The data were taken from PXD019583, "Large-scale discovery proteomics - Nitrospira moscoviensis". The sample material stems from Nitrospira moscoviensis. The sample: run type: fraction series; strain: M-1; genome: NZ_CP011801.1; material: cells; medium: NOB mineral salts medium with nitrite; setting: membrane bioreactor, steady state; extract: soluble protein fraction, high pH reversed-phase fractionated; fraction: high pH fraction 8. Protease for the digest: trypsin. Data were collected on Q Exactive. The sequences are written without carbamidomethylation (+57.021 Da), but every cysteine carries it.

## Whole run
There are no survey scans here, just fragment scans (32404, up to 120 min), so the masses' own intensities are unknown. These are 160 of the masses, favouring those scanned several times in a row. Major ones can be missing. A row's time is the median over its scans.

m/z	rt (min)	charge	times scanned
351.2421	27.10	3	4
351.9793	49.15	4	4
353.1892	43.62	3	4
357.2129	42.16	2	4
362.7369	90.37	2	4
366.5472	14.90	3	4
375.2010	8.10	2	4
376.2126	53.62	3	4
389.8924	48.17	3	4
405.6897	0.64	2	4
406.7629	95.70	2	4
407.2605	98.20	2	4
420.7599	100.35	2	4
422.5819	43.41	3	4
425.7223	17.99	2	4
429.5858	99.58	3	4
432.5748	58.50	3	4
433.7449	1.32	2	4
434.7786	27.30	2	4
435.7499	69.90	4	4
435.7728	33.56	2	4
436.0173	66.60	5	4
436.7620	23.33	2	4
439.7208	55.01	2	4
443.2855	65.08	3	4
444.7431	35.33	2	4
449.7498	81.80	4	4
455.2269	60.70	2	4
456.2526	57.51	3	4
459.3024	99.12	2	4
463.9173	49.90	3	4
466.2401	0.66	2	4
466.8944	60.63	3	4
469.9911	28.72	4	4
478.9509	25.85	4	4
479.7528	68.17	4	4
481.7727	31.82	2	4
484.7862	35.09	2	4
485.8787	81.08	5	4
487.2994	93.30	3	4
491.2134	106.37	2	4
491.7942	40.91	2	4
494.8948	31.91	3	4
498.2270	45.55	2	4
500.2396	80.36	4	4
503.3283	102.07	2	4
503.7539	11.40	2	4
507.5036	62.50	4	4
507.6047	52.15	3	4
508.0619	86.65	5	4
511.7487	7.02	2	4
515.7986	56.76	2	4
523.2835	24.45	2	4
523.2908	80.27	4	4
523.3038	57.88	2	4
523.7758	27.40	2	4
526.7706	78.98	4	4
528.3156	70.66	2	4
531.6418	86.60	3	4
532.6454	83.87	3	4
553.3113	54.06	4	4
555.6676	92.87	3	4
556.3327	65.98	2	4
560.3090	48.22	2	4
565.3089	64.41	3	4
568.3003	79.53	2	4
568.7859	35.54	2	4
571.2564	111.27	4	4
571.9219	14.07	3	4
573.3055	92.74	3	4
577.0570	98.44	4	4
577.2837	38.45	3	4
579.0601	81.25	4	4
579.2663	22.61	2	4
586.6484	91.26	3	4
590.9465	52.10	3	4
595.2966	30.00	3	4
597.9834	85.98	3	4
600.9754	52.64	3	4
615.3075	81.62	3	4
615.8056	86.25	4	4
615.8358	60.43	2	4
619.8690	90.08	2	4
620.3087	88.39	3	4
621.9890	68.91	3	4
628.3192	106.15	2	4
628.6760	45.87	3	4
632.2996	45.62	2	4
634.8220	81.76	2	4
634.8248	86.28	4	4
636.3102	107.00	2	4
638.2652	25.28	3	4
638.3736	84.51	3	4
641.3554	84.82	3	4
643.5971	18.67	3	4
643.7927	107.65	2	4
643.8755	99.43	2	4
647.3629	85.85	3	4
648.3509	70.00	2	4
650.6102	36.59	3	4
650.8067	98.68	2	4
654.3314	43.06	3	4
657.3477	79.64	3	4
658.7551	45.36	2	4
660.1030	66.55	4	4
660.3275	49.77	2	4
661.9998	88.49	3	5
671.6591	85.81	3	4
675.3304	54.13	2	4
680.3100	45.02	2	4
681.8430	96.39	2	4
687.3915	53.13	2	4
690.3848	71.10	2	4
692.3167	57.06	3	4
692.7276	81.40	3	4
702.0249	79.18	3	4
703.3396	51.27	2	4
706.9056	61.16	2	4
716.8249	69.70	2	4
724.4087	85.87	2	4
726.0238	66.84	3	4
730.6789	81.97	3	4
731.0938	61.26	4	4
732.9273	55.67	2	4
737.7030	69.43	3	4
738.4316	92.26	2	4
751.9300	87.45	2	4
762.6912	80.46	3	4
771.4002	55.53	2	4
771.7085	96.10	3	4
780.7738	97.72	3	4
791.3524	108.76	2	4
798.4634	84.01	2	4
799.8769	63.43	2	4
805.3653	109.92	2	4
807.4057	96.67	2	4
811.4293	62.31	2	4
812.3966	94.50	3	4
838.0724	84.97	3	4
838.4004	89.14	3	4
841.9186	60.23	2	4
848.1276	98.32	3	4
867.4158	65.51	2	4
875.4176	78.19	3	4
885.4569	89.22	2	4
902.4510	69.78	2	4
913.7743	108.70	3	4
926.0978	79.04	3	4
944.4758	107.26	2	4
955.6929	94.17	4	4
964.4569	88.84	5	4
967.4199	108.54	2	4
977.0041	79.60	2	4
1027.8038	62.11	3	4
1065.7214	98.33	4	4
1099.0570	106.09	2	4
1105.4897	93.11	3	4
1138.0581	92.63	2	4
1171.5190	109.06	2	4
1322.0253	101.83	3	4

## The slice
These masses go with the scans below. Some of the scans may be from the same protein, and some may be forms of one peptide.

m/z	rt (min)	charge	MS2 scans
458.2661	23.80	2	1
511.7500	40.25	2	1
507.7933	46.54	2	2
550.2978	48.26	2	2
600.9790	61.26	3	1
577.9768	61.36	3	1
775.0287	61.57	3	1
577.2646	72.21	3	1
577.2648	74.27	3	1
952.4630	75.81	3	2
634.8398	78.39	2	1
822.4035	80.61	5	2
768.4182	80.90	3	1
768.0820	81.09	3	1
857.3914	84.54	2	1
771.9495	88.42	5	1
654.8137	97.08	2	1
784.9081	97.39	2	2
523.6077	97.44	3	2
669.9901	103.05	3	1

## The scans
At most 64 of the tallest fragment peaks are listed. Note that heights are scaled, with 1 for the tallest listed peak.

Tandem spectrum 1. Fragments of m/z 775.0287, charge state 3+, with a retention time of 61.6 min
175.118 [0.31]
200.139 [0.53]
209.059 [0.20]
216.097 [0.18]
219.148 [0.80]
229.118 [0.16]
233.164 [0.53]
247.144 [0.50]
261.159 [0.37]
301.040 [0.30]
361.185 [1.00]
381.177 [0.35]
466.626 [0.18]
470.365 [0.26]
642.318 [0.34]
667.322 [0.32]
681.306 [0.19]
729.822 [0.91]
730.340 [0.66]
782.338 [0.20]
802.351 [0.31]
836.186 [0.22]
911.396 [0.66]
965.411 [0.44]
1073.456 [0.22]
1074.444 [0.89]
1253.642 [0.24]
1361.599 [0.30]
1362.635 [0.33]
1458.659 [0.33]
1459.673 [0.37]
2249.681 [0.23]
Leading candidate: LFSQGFNAPPGEIYCGTEAHK
Probability: 90%
Source protein: NADH-quinone oxidoreductase subunit D (nuoD, A0A0K2G6W7)
Peaks accounted for: a2+ at 233.164, b2+ at 261.159, internal PPGE at 381.177, y6+ at 642.318, y12++ at 681.306, y7+ at 802.351, y8+ at 965.411, y12+ at 1361.599, y13+ at 1458.659, y13+ iso1 at 1459.673

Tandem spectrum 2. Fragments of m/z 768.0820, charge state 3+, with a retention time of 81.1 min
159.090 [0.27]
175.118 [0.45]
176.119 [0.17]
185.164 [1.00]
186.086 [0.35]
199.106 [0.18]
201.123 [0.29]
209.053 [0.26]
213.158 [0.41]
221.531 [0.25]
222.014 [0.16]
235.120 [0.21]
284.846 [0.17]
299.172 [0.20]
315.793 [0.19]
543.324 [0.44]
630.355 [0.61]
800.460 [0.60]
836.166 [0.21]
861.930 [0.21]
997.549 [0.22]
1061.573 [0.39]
Leading candidate: TKGVAVISAEDAVNFGLSGPTLR
Probability: 60%
Not ruled out: anything else [40%]
Source protein: NADH-quinone oxidoreductase subunit D (nuoD, A0A0K2G6W7), if the peptide is right
Peaks accounted for: y1+ at 175.118, y5+ at 543.324, y6+ at 630.355, y8+ at 800.460, y10+ at 1061.573

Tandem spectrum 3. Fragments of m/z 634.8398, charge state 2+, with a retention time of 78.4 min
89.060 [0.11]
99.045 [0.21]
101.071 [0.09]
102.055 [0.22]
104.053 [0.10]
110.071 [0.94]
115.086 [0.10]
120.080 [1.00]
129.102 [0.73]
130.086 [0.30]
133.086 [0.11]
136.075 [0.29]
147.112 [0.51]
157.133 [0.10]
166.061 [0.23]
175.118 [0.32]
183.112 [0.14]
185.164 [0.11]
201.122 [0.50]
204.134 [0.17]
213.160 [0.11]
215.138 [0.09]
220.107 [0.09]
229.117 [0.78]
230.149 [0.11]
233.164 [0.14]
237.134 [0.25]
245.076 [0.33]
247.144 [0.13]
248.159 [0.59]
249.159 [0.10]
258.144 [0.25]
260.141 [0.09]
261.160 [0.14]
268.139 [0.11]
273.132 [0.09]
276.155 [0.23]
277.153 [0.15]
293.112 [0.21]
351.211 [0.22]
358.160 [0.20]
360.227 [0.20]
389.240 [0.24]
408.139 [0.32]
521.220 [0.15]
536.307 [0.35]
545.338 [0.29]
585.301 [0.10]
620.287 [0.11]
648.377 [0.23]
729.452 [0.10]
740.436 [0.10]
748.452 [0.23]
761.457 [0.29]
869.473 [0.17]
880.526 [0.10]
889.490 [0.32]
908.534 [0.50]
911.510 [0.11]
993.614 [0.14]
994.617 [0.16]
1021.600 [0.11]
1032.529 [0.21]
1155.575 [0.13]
Leading candidate: IDEYIVFLEK
Probability: 99%
Source protein: NADH-quinone oxidoreductase subunit D (nuoD, A0A0K2G6W7)
Peaks accounted for: imm E at 102.055, imm F at 120.080, y1-H2O+ at 129.102, y1-NH3+ at 130.086, imm Y at 136.075, y1+ at 147.112, a2+ at 201.122, b2+ at 229.117, y2-H2O+ at 258.144, y2+ at 276.155, b3+ at 358.160, internal IVF at 360.227, y3+ at 389.240, internal DEY at 408.139, b4+ at 521.220, y4+ at 536.307, y6+ at 748.452, y7+ at 911.510, y9+ at 1155.575

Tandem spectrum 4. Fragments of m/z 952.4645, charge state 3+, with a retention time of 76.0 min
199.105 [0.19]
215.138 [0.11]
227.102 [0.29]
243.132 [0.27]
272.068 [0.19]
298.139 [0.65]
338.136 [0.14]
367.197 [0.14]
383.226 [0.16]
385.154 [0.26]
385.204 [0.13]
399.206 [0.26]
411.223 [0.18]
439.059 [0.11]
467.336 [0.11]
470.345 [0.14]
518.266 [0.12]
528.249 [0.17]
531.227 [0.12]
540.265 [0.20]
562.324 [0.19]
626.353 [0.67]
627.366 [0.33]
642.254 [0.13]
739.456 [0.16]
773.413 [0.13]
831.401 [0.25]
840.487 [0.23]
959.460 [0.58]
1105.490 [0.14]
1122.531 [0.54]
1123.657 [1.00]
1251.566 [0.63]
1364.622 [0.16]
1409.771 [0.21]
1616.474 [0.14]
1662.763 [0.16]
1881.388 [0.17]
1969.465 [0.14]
Leading candidate: QCLEQMQEGPIMADVPSVTLPPKER selected as M+2
Probability: 45%
Not ruled out: QCLEQ[Deamidated]MQEGPIMADVPSVTLPPKER selected as M+1 [5%]; anything else [50%]
Source protein: NADH-quinone oxidoreductase subunit D (nuoD, A0A0K2G6W7), if the peptide is right
Fragments explained for the first candidate: b2-NH3+ at 272.068, internal VPSV at 383.226, b3-NH3+ at 385.154, internal GPIM at 399.206, internal PIMAD at 528.249, b4+ at 531.227, y10++ at 562.324, y5+ at 626.353, b5-NH3+ at 642.254, y6+ at 739.456, y7+ at 840.487, y10+ at 1123.657

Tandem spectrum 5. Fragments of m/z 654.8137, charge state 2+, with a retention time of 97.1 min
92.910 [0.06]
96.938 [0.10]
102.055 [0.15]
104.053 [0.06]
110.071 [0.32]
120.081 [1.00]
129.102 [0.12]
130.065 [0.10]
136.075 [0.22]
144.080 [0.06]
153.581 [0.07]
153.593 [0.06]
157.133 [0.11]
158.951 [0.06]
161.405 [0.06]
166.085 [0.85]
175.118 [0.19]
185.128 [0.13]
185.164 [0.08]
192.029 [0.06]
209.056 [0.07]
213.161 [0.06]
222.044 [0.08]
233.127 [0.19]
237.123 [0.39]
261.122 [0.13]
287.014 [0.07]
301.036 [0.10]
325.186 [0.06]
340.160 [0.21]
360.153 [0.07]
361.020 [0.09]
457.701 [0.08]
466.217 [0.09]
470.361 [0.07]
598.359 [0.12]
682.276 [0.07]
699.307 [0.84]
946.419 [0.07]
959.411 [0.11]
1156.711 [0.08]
Leading candidate: unknown

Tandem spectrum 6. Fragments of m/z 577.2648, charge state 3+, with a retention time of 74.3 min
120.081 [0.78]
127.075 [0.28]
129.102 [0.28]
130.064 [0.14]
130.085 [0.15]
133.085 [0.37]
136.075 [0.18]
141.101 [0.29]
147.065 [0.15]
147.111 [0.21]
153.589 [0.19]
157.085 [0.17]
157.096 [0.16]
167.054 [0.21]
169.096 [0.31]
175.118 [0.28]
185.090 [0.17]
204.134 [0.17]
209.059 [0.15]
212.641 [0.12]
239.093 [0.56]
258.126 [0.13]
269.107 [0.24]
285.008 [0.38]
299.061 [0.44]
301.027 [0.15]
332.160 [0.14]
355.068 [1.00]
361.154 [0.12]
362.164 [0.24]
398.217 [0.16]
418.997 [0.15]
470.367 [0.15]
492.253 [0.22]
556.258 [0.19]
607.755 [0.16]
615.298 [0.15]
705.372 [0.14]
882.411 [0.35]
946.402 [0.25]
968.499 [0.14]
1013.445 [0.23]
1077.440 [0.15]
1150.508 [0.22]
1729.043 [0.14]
Leading candidate: APSFIHMGAFDFM[Oxidation]SR
Probability: 90%
Source protein: NADH-quinone oxidoreductase subunit D (nuoD, A0A0K2G6W7)
Peaks accounted for: imm F at 120.081, a2+ at 141.101, b2+ at 169.096, y1+ at 175.118, internal PSF at 332.160, internal FIH at 398.217, y4-CH4SO+ at 492.253, y10++ at 607.755, y8-CH4SO+ at 882.411, y8+ at 946.402, y9-CH4SO+ at 1013.445, y9+ at 1077.440, y10-CH4SO+ at 1150.508

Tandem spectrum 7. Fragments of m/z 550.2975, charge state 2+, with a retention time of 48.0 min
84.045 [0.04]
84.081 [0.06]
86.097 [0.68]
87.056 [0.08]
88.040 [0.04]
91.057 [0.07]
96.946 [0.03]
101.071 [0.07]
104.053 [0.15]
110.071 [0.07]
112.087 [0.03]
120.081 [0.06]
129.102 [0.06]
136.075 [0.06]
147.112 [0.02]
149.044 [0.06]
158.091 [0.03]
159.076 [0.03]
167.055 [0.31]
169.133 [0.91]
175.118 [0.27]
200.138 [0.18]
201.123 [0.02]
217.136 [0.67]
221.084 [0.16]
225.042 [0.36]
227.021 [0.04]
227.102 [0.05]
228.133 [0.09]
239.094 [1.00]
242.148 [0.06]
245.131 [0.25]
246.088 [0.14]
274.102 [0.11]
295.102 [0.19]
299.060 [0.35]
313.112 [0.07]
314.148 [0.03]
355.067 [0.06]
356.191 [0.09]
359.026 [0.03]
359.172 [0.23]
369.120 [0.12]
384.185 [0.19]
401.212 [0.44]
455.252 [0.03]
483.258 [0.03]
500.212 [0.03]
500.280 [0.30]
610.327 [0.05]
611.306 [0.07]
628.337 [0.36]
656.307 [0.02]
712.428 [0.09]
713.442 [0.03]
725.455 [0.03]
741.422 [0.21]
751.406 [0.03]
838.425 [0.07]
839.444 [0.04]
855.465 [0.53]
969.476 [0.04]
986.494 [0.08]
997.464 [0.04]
Leading candidate: LMNLQVPER
Probability: 99%
Source protein: NADH-quinone oxidoreductase subunit D (nuoD, A0A0K2G6W7)
Peaks accounted for: imm E-H2O at 84.045, imm L/I at 86.097, imm N at 87.056, imm Q at 101.071, imm M at 104.053, imm R-NH3 at 112.087, y1-NH3+ at 158.091, y1+ at 175.118, internal NL-CO at 200.138, a2+ at 217.136, internal PE at 227.102, internal NL at 228.133, internal LQ at 242.148, b2+ at 245.131, internal MN at 246.088, internal NLQ at 356.191, b3+ at 359.172, y3-NH3+ at 384.185, y3+ at 401.212, y4-NH3+ at 483.258, y4+ at 500.280, y5-H2O+ at 610.327, y5-NH3+ at 611.306, y5+ at 628.337, y6+ at 741.422, y7+ at 855.465, y8-NH3+ at 969.476

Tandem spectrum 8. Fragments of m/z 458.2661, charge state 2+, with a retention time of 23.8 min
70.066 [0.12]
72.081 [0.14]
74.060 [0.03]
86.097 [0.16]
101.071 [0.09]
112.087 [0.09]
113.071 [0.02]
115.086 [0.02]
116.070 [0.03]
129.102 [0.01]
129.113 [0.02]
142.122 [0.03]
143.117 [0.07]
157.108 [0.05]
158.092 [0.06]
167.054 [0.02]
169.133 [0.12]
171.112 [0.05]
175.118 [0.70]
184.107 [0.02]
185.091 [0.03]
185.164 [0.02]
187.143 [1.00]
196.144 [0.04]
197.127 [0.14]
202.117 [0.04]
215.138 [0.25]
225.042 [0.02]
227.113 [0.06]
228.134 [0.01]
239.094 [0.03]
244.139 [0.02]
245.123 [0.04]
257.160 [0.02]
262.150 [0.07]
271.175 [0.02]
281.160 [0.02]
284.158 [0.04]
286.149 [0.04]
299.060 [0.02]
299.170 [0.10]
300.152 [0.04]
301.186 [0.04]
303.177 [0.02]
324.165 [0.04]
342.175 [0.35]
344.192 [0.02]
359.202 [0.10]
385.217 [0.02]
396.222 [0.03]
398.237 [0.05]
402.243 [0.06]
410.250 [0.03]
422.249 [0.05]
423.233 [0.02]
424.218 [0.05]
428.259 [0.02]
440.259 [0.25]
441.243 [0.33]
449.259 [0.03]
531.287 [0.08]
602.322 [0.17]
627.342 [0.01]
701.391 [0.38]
Leading candidate: TIVAEVQR
Probability: 99%
Source protein: NADH-quinone oxidoreductase subunit D (nuoD, A0A0K2G6W7)
Peaks accounted for: imm V at 72.081, a1+ at 74.060, imm L/I at 86.097, imm Q at 101.071, imm R-NH3 at 112.087, imm R at 129.113, internal VA-CO at 143.117, y1-H2O+ at 157.108, y1-NH3+ at 158.092, internal VA at 171.112, y1+ at 175.118, a2+ at 187.143, b2-H2O+ at 197.127, b2+ at 215.138, internal VQ at 228.134, y2-NH3+ at 286.149, internal VAE at 300.152, y2+ at 303.177, y3-NH3+ at 385.217, y3+ at 402.243, precursor-H2O++ at 449.259, y4+ at 531.287, y5+ at 602.322, y6+ at 701.391

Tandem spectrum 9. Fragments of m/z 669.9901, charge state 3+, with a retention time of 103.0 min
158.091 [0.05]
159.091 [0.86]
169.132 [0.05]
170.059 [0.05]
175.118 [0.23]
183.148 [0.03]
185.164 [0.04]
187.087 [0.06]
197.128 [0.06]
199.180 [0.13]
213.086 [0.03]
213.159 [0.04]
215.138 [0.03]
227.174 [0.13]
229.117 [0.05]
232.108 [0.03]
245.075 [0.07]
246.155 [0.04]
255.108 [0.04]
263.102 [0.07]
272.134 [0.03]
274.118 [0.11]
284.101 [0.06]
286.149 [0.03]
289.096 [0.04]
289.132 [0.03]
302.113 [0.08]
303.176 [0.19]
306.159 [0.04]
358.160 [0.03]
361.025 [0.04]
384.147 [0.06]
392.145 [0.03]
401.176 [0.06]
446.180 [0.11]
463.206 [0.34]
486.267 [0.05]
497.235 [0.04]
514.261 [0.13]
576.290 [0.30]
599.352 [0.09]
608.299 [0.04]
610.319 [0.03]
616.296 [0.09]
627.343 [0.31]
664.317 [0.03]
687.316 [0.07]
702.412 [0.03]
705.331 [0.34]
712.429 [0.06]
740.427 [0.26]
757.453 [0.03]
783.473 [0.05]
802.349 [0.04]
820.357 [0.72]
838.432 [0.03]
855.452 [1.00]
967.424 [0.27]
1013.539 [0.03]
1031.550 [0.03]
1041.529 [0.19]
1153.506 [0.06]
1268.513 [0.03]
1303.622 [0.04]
Leading candidate: DREILLDWFDELCGAR
Probability: 99%
Source protein: NADH-quinone oxidoreductase subunit D (nuoD, A0A0K2G6W7)
Peaks accounted for: y1-NH3+ at 158.091, imm W at 159.091, y1+ at 175.118, internal IL-CO at 199.180, internal IL at 227.174, internal LD at 229.117, y4++ at 232.108, internal DE at 245.075, y2+ at 246.155, b2-NH3+ at 255.108, internal FD at 263.102, b2+ at 272.134, internal DW-CO at 274.118, y3-NH3+ at 286.149, internal CGA at 289.096, internal DW at 302.113, y3+ at 303.176, internal DEL at 358.160, b3-NH3+ at 384.147, internal FDE at 392.145, b3+ at 401.176, y4-NH3+ at 446.180, y4+ at 463.206, a4+ at 486.267, b4-NH3+ at 497.235, b4+ at 514.261, y5+ at 576.290, a5+ at 599.352, b5-NH3+ at 610.319, b5+ at 627.343, precursor-NH3+++ at 664.317, y6-H2O+ at 687.316, y6+ at 705.331, a6+ at 712.429, b6+ at 740.427, y7-H2O+ at 802.349, y7+ at 820.357, b7-NH3+ at 838.432, b7+ at 855.452, y8+ at 967.424, a8+ at 1013.539, b8+ at 1041.529, y9+ at 1153.506, b10+ at 1303.622

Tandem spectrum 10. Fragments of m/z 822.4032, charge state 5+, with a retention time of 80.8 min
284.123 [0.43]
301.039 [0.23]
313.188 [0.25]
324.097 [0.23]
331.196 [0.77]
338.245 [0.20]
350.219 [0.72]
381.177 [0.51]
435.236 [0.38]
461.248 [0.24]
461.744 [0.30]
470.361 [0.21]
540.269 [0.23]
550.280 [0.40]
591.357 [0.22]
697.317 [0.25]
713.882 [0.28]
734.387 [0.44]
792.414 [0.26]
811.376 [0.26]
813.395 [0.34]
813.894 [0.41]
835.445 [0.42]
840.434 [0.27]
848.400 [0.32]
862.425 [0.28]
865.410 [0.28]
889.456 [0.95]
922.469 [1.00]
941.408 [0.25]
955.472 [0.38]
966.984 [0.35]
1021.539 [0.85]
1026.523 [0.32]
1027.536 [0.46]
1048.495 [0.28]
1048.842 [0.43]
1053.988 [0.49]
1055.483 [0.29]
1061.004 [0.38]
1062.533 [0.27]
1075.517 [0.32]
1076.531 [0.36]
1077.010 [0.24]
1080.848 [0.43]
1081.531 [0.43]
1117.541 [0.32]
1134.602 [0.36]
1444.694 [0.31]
Leading candidate: LFSQGFNAPPGEIYCGTEAHKGELGFYIVSTGGGKPYR selected as M+3
Probability: 60%
Not ruled out: anything else [40%]
Source protein: NADH-quinone oxidoreductase subunit D (nuoD, A0A0K2G6W7), if the peptide is right
Peaks accounted for: internal PGE at 284.123, internal PPGE at 381.177, y3+ at 435.236, y9++ at 461.744, y13-H2O++ at 713.882, y7+ at 734.387, y8+ at 835.445, b8-NH3+ at 848.400, b8+ at 865.410, y9+ at 922.469, y10+ at 1021.539, y29+++ at 1048.495, y30+++ at 1080.848, y11+ at 1134.602

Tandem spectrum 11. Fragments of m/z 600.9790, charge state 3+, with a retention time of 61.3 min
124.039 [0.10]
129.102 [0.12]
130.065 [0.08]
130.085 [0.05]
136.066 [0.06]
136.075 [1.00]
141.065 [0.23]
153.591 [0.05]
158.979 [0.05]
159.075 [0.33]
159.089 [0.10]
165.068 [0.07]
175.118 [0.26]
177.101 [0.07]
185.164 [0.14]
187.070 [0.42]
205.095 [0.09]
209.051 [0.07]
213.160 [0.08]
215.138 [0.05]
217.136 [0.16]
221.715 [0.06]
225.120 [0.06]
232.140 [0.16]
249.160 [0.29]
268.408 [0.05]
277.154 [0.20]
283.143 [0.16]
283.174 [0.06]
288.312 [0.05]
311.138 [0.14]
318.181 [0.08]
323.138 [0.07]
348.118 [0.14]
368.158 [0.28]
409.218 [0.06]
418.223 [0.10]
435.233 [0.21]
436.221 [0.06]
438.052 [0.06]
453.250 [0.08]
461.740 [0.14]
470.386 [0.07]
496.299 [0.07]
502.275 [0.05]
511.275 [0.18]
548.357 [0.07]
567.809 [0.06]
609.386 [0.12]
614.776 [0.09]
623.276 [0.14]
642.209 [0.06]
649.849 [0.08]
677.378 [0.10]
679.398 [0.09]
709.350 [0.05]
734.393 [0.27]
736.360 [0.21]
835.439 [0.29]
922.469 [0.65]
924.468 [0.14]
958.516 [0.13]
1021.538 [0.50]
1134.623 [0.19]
Leading candidate: GELGFYIVSTGGGKPYR
Probability: 99%
Source protein: NADH-quinone oxidoreductase subunit D (nuoD, A0A0K2G6W7)
Peaks accounted for: imm Y at 136.075, a2+ at 159.075, y1+ at 175.118, internal GF-CO at 177.101, internal IV-CO at 185.164, b2+ at 187.070, internal GF at 205.095, internal IV at 213.160, internal YI-CO at 249.160, internal YI at 277.154, internal FY-CO at 283.143, internal GKP at 283.174, internal FY at 311.138, internal LGF at 318.181, internal GFY at 368.158, y8-H2O++ at 409.218, y8++ at 418.223, y3+ at 435.233, y9++ at 461.740, y10++ at 511.275, y11++ at 567.809, y6+ at 677.378, y7+ at 734.393, y8+ at 835.439, y9+ at 922.469, y10+ at 1021.538, y11+ at 1134.623

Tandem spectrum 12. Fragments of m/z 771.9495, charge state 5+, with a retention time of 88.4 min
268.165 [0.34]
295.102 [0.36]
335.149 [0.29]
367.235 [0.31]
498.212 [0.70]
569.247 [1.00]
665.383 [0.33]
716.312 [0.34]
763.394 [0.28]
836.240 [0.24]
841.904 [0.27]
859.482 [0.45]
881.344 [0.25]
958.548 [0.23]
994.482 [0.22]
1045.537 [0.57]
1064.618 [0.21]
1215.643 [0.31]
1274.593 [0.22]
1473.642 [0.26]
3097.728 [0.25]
Leading candidate: LAEEGTYHQFIPHTDRLDYVCAMYNNFAYCR selected as M+1
Probability: 55%
Not ruled out: anything else [45%]
Source protein: NADH-quinone oxidoreductase subunit D (nuoD, A0A0K2G6W7), if the peptide is right
Peaks accounted for: y2+ at 335.149, y3+ at 498.212, y4+ at 569.247, y5+ at 716.312

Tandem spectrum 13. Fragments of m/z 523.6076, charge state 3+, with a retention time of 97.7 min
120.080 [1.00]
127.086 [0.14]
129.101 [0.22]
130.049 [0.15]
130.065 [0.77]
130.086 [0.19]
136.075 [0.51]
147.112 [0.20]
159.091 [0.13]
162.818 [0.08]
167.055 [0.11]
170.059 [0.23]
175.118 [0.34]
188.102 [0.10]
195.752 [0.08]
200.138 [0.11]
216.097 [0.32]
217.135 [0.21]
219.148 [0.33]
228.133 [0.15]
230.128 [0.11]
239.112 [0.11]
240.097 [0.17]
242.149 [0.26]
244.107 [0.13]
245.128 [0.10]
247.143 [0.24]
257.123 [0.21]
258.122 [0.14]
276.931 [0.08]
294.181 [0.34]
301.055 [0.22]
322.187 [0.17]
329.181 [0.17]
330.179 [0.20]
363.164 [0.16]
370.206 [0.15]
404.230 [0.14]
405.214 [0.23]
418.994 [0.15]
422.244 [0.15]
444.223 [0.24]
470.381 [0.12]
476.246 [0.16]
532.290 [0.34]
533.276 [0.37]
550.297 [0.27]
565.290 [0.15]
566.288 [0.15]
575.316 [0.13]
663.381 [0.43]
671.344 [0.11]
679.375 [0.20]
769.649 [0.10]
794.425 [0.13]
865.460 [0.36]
Leading candidate: VFTNLEAMIQQFK
Probability: 99%
Source protein: NADH-quinone oxidoreductase subunit D (nuoD, A0A0K2G6W7)
Peaks accounted for: imm F at 120.080, y1-H2O+ at 129.101, y1-NH3+ at 130.086, y1+ at 147.112, a2+ at 219.148, b2+ at 247.143, y2+ at 294.181, internal TNL at 329.181, b3-H2O+ at 330.179, internal FTN at 363.164, internal IQQ at 370.206, y3-H2O+ at 404.230, y3-NH3+ at 405.214, y3+ at 422.244, b4-H2O+ at 444.223, internal FTNL at 476.246, y4-H2O+ at 532.290, y4-NH3+ at 533.276, y4+ at 550.297, b5+ at 575.316, y5+ at 663.381, y6+ at 794.425, y7+ at 865.460

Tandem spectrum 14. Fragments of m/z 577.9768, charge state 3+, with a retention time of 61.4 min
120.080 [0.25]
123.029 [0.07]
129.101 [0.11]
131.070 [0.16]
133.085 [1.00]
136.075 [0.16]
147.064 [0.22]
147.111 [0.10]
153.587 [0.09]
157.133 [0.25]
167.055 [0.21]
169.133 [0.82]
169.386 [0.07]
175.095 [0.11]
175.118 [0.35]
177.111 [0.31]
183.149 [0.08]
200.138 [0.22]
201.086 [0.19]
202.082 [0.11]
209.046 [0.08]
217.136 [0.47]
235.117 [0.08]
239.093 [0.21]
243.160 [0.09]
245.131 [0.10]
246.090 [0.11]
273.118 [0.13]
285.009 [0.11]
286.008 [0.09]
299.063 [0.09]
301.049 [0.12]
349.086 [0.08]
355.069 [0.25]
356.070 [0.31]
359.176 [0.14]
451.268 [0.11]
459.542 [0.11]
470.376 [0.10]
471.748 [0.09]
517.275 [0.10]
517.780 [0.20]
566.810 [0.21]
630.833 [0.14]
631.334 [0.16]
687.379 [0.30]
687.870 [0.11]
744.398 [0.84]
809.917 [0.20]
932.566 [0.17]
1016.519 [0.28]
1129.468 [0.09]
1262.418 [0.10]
Compared with scan 7, the neutral mass is about 632.33 Da heavier. The peaks in common include that scan's b2+, b3+ and y1+.
Leading candidate: LMNLQVPERAEYLR
Probability: 99%
Source protein: NADH-quinone oxidoreductase subunit D (nuoD, A0A0K2G6W7)
Peaks accounted for: imm Y at 136.075, y1+ at 175.118, a2+ at 217.136, b2+ at 245.131, b3+ at 359.176, y3+ at 451.268, y8++ at 517.275, y9++ at 566.810, y10++ at 630.833, y10++ iso1 at 631.334, y11++ at 687.379, y12++ at 744.398, y13++ at 809.917, y8-NH3+ at 1016.519

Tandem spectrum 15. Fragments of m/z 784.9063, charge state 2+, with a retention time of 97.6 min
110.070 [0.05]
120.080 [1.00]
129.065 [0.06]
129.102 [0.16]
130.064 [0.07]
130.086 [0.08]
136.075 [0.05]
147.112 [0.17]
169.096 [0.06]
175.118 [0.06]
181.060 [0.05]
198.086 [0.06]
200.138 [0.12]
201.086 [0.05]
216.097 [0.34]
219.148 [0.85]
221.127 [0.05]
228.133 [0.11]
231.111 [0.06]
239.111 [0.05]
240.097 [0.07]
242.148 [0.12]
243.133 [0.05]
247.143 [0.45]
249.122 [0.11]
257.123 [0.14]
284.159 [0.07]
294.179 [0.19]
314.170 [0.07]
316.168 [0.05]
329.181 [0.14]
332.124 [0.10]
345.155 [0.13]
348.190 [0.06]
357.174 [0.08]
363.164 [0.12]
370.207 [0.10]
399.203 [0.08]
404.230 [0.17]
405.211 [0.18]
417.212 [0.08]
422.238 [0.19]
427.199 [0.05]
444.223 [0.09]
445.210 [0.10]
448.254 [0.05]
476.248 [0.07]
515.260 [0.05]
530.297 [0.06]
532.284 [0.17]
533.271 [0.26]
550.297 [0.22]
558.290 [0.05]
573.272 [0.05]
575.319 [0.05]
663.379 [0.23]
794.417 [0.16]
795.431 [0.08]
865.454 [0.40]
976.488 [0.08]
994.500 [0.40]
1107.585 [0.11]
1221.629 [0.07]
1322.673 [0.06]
The same neutral mass as scan 13, at another charge and at about the same time. The peaks in common include scan 13's b5+, y1+, y2+, y3+, y4+, y5+, y6+ and y7+.
Leading candidate: VFTNLEAMIQQFK
Probability: 99%
Source protein: NADH-quinone oxidoreductase subunit D (nuoD, A0A0K2G6W7)
Peaks accounted for: imm F at 120.080, y1-H2O+ at 129.102, y1-NH3+ at 130.086, y1+ at 147.112, internal TN-H2O at 198.086, internal NL-CO at 200.138, internal EA at 201.086, internal TN at 216.097, a2+ at 219.148, internal FT-CO at 221.127, internal NL at 228.133, internal FT-H2O at 231.111, internal IQ at 242.148, internal LE at 243.133, b2+ at 247.143, internal FT at 249.122, internal QQ at 257.123, y2+ at 294.179, internal LEA at 314.170, internal AMI at 316.168, internal TNL at 329.181, internal EAM at 332.124, internal FTN-H2O at 345.155, b3+ at 348.190, internal NLE at 357.174, internal FTN at 363.164, internal IQQ at 370.207, y3-H2O+ at 404.230, y3-NH3+ at 405.211, y3+ at 422.238, b4-H2O+ at 444.223, b4-NH3+ at 445.210, internal FTNL at 476.248, y4-H2O+ at 532.284, y4-NH3+ at 533.271, y4+ at 550.297, b5-NH3+ at 558.290, b5+ at 575.319, y5+ at 663.379, y6+ at 794.417, y7+ at 865.454, y8-H2O+ at 976.488, y8+ at 994.500, y9+ at 1107.585, y10+ at 1221.629, y11+ at 1322.673

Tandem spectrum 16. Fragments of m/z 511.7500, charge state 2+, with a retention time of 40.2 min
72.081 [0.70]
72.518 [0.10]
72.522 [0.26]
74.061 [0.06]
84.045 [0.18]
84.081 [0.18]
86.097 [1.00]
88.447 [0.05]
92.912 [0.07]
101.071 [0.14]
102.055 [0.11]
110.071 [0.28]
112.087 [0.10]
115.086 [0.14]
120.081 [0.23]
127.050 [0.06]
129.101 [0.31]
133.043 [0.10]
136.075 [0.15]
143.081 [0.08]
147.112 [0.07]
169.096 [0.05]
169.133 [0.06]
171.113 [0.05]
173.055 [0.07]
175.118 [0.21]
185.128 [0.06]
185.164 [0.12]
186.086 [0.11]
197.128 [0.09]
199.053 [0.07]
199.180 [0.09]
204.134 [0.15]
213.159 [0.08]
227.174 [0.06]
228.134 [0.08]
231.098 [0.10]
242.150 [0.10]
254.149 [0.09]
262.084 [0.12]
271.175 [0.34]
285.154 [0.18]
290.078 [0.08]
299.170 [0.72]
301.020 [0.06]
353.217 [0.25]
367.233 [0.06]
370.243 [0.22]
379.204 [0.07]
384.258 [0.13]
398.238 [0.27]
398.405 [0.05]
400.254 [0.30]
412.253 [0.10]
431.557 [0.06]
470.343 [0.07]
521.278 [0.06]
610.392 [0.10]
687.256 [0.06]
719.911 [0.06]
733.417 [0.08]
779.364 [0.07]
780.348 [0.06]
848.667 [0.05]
Leading candidate: CEFSVPVGK
Probability: 60%
Not ruled out: anything else [40%]
Source protein: NADH-quinone oxidoreductase subunit D (nuoD, A0A0K2G6W7), if the peptide is right
Peaks accounted for: imm V at 72.081, imm E-H2O at 84.045, imm K-NH3 at 84.081, imm E at 102.055, imm F at 120.081, y1-H2O+ at 129.101, a1+ at 133.043, y1+ at 147.112, y2+ at 204.134, a2+ at 262.084, b2+ at 290.078, y4+ at 400.254, y7+ at 733.417

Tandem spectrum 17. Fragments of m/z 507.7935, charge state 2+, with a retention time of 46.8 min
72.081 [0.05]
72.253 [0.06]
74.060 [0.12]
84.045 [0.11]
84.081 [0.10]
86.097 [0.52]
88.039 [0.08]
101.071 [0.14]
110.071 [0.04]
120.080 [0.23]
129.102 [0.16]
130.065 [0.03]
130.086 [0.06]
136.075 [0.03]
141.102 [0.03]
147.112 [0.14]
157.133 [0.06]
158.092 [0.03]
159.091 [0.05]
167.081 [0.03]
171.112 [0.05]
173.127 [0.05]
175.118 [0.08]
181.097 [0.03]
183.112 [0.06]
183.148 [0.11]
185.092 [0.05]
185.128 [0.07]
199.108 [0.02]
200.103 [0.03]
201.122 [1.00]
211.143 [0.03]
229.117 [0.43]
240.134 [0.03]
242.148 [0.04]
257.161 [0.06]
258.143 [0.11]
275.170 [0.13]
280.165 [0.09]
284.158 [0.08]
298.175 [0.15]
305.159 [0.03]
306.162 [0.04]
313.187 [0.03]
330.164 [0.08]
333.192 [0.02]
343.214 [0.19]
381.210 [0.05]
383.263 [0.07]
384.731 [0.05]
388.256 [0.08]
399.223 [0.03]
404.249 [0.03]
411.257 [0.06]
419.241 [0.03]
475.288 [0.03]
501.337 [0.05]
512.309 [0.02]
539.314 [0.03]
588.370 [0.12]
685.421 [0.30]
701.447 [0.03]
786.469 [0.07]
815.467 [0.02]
Leading candidate: DLTPSLIQK
Probability: 99%
Source protein: NADH-quinone oxidoreductase subunit D (nuoD, A0A0K2G6W7)
Peaks accounted for: imm T at 74.060, imm Q-NH3 at 84.045, imm K-NH3 at 84.081, imm L/I at 86.097, a1+ at 88.039, imm Q at 101.071, y1-H2O+ at 129.102, y1-NH3+ at 130.086, y1+ at 147.112, internal PS-H2O at 167.081, internal TP-CO at 171.112, internal TP-H2O at 181.097, internal PS at 185.092, internal TP at 199.108, a2+ at 201.122, b2+ at 229.117, internal IQ at 242.148, y2-H2O+ at 257.161, y2-NH3+ at 258.143, y2+ at 275.170, internal PSL-H2O at 280.165, internal PSL at 298.175, b3+ at 330.164, y6++ at 343.214, y7-H2O++ at 384.731, y3+ at 388.256, internal LTPS at 399.223, internal PSLI at 411.257, y4+ at 501.337, internal PSLIQ at 539.314, y5+ at 588.370, y6+ at 685.421, y7+ at 786.469

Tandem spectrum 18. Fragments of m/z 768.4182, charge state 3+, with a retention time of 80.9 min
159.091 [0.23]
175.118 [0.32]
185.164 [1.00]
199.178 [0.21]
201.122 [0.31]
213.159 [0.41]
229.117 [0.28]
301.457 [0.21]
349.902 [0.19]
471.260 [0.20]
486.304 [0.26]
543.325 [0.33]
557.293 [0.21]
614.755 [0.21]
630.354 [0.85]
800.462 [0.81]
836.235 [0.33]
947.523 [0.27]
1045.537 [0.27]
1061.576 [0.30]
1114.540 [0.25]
Leading candidate: TKGVAVISAEDAVNFGLSGPTLR selected as M+1
Probability: 90%
Source protein: NADH-quinone oxidoreductase subunit D (nuoD, A0A0K2G6W7)
Peaks accounted for: y1+ at 175.118, internal VI-CO at 185.164, internal IS at 201.122, internal VI at 213.159, y4+ at 486.304, y5+ at 543.325, y6+ at 630.354, y8+ at 800.462, y9+ at 947.523, y10+ at 1061.576

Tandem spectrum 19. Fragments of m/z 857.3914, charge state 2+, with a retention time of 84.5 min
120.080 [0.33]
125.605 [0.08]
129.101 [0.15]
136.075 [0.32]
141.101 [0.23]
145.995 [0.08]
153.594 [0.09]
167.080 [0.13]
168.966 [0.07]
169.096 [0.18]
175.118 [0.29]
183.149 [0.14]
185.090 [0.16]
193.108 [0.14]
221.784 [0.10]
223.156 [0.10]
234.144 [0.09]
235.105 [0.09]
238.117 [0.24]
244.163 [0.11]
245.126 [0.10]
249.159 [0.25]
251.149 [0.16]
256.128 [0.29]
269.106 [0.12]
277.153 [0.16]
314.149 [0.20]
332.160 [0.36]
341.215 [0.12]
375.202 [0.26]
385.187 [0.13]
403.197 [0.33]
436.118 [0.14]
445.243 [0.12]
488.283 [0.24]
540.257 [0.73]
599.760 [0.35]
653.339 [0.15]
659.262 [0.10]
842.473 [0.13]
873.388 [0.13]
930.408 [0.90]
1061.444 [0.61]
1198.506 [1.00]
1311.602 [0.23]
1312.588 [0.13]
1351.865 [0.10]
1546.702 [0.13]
Against scan 6, this peptide measures about 16.00 Da lighter. The peaks in common include that scan's b2+ and y1+. Shifted by that mass, divided by the ion's charge: that scan's y8+ to 930.408, y9+ to 1061.444, y10++ to 599.760.
Leading candidate: APSFIHMGAFDFMSR
Probability: 99%
Source protein: NADH-quinone oxidoreductase subunit D (nuoD, A0A0K2G6W7)
Peaks accounted for: imm F at 120.080, a2+ at 141.101, internal PS-H2O at 167.080, b2+ at 169.096, y1+ at 175.118, internal PS at 185.090, internal IH-CO at 223.156, internal SF at 235.105, b3-H2O+ at 238.117, y2-NH3+ at 245.126, internal IH at 251.149, b3+ at 256.128, internal HM at 269.106, internal PSF-H2O at 314.149, internal PSF at 332.160, a4+ at 375.202, b4-H2O+ at 385.187, b4+ at 403.197, internal PSFI at 445.243, y4+ at 540.257, y10++ at 599.760, b6+ at 653.339, y7+ at 873.388, y8+ at 930.408, y9+ at 1061.444, y10+ at 1198.506, y11+ at 1311.602

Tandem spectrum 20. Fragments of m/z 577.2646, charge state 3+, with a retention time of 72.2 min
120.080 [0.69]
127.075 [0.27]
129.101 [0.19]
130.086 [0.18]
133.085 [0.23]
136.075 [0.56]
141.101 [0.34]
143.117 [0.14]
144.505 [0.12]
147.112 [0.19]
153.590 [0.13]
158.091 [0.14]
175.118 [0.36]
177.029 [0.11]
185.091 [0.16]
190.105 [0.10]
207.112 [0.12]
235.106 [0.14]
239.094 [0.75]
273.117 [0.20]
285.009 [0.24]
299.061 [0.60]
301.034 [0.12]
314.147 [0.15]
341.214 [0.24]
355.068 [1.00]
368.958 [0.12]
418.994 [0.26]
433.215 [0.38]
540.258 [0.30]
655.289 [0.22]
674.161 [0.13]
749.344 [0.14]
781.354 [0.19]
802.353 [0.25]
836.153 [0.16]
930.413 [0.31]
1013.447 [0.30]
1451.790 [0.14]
Against scan 19, the neutral mass is about 16.00 Da heavier. Shared peaks include that scan's y1+, y4+ and y8+.
Leading candidate: APSFIHM[Oxidation]GAFDFMSR
Probability: 90%
Source protein: NADH-quinone oxidoreductase subunit D (nuoD, A0A0K2G6W7)
Peaks accounted for: imm F at 120.080, a2+ at 141.101, y1-NH3+ at 158.091, y1+ at 175.118, y4+ at 540.258, y5+ at 655.289, y13-CH4SO++ at 749.344, y13++ at 781.354, y6+ at 802.353, y8+ at 930.413, y9-CH4SO+ at 1013.447

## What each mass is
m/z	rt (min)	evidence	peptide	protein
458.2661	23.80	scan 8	TIVAEVQR	nuoD
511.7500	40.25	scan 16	CEFSVPVGK (uncertain)	nuoD, if the peptide is right
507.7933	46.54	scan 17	DLTPSLIQK	nuoD
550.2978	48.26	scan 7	LMNLQVPER	nuoD
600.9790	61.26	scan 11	GELGFYIVSTGGGKPYR	nuoD
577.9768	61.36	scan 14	LMNLQVPERAEYLR	nuoD
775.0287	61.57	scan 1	LFSQGFNAPPGEIYCGTEAHK	nuoD
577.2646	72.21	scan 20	APSFIHM[Oxidation]GAFDFMSR	nuoD
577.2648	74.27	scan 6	APSFIHMGAFDFM[Oxidation]SR	nuoD
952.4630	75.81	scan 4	QCLEQMQEGPIMADVPSVTLPPKER selected as M+2 (only a guess)	nuoD, if the peptide is right
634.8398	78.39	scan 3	IDEYIVFLEK	nuoD
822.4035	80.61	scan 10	LFSQGFNAPPGEIYCGTEAHKGELGFYIVSTGGGKPYR selected as M+3 (uncertain)	nuoD, if the peptide is right
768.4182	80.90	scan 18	TKGVAVISAEDAVNFGLSGPTLR selected as M+1	nuoD
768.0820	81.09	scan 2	TKGVAVISAEDAVNFGLSGPTLR (uncertain)	nuoD, if the peptide is right
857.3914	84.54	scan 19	APSFIHMGAFDFMSR	nuoD
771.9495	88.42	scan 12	LAEEGTYHQFIPHTDRLDYVCAMYNNFAYCR selected as M+1 (uncertain)	nuoD, if the peptide is right
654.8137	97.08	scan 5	unlabelled	-
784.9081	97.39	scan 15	VFTNLEAMIQQFK	nuoD
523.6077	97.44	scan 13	VFTNLEAMIQQFK	nuoD
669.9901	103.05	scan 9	DREILLDWFDELCGAR	nuoD

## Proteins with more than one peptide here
- Scans 1, 3, 6, 7, 8, 9, 11, 13, 14, 15, 17, 18, 19 and 20: 11 peptides of NADH-quinone oxidoreductase subunit D (nuoD, A0A0K2G6W7). These scans cover residues 109-130, 157-172, 186-194, 206-215, 223-245, 322-372 and 377-391 of its 414 residues. Scans 2, 4, 10, 12 and 16 may belong here too.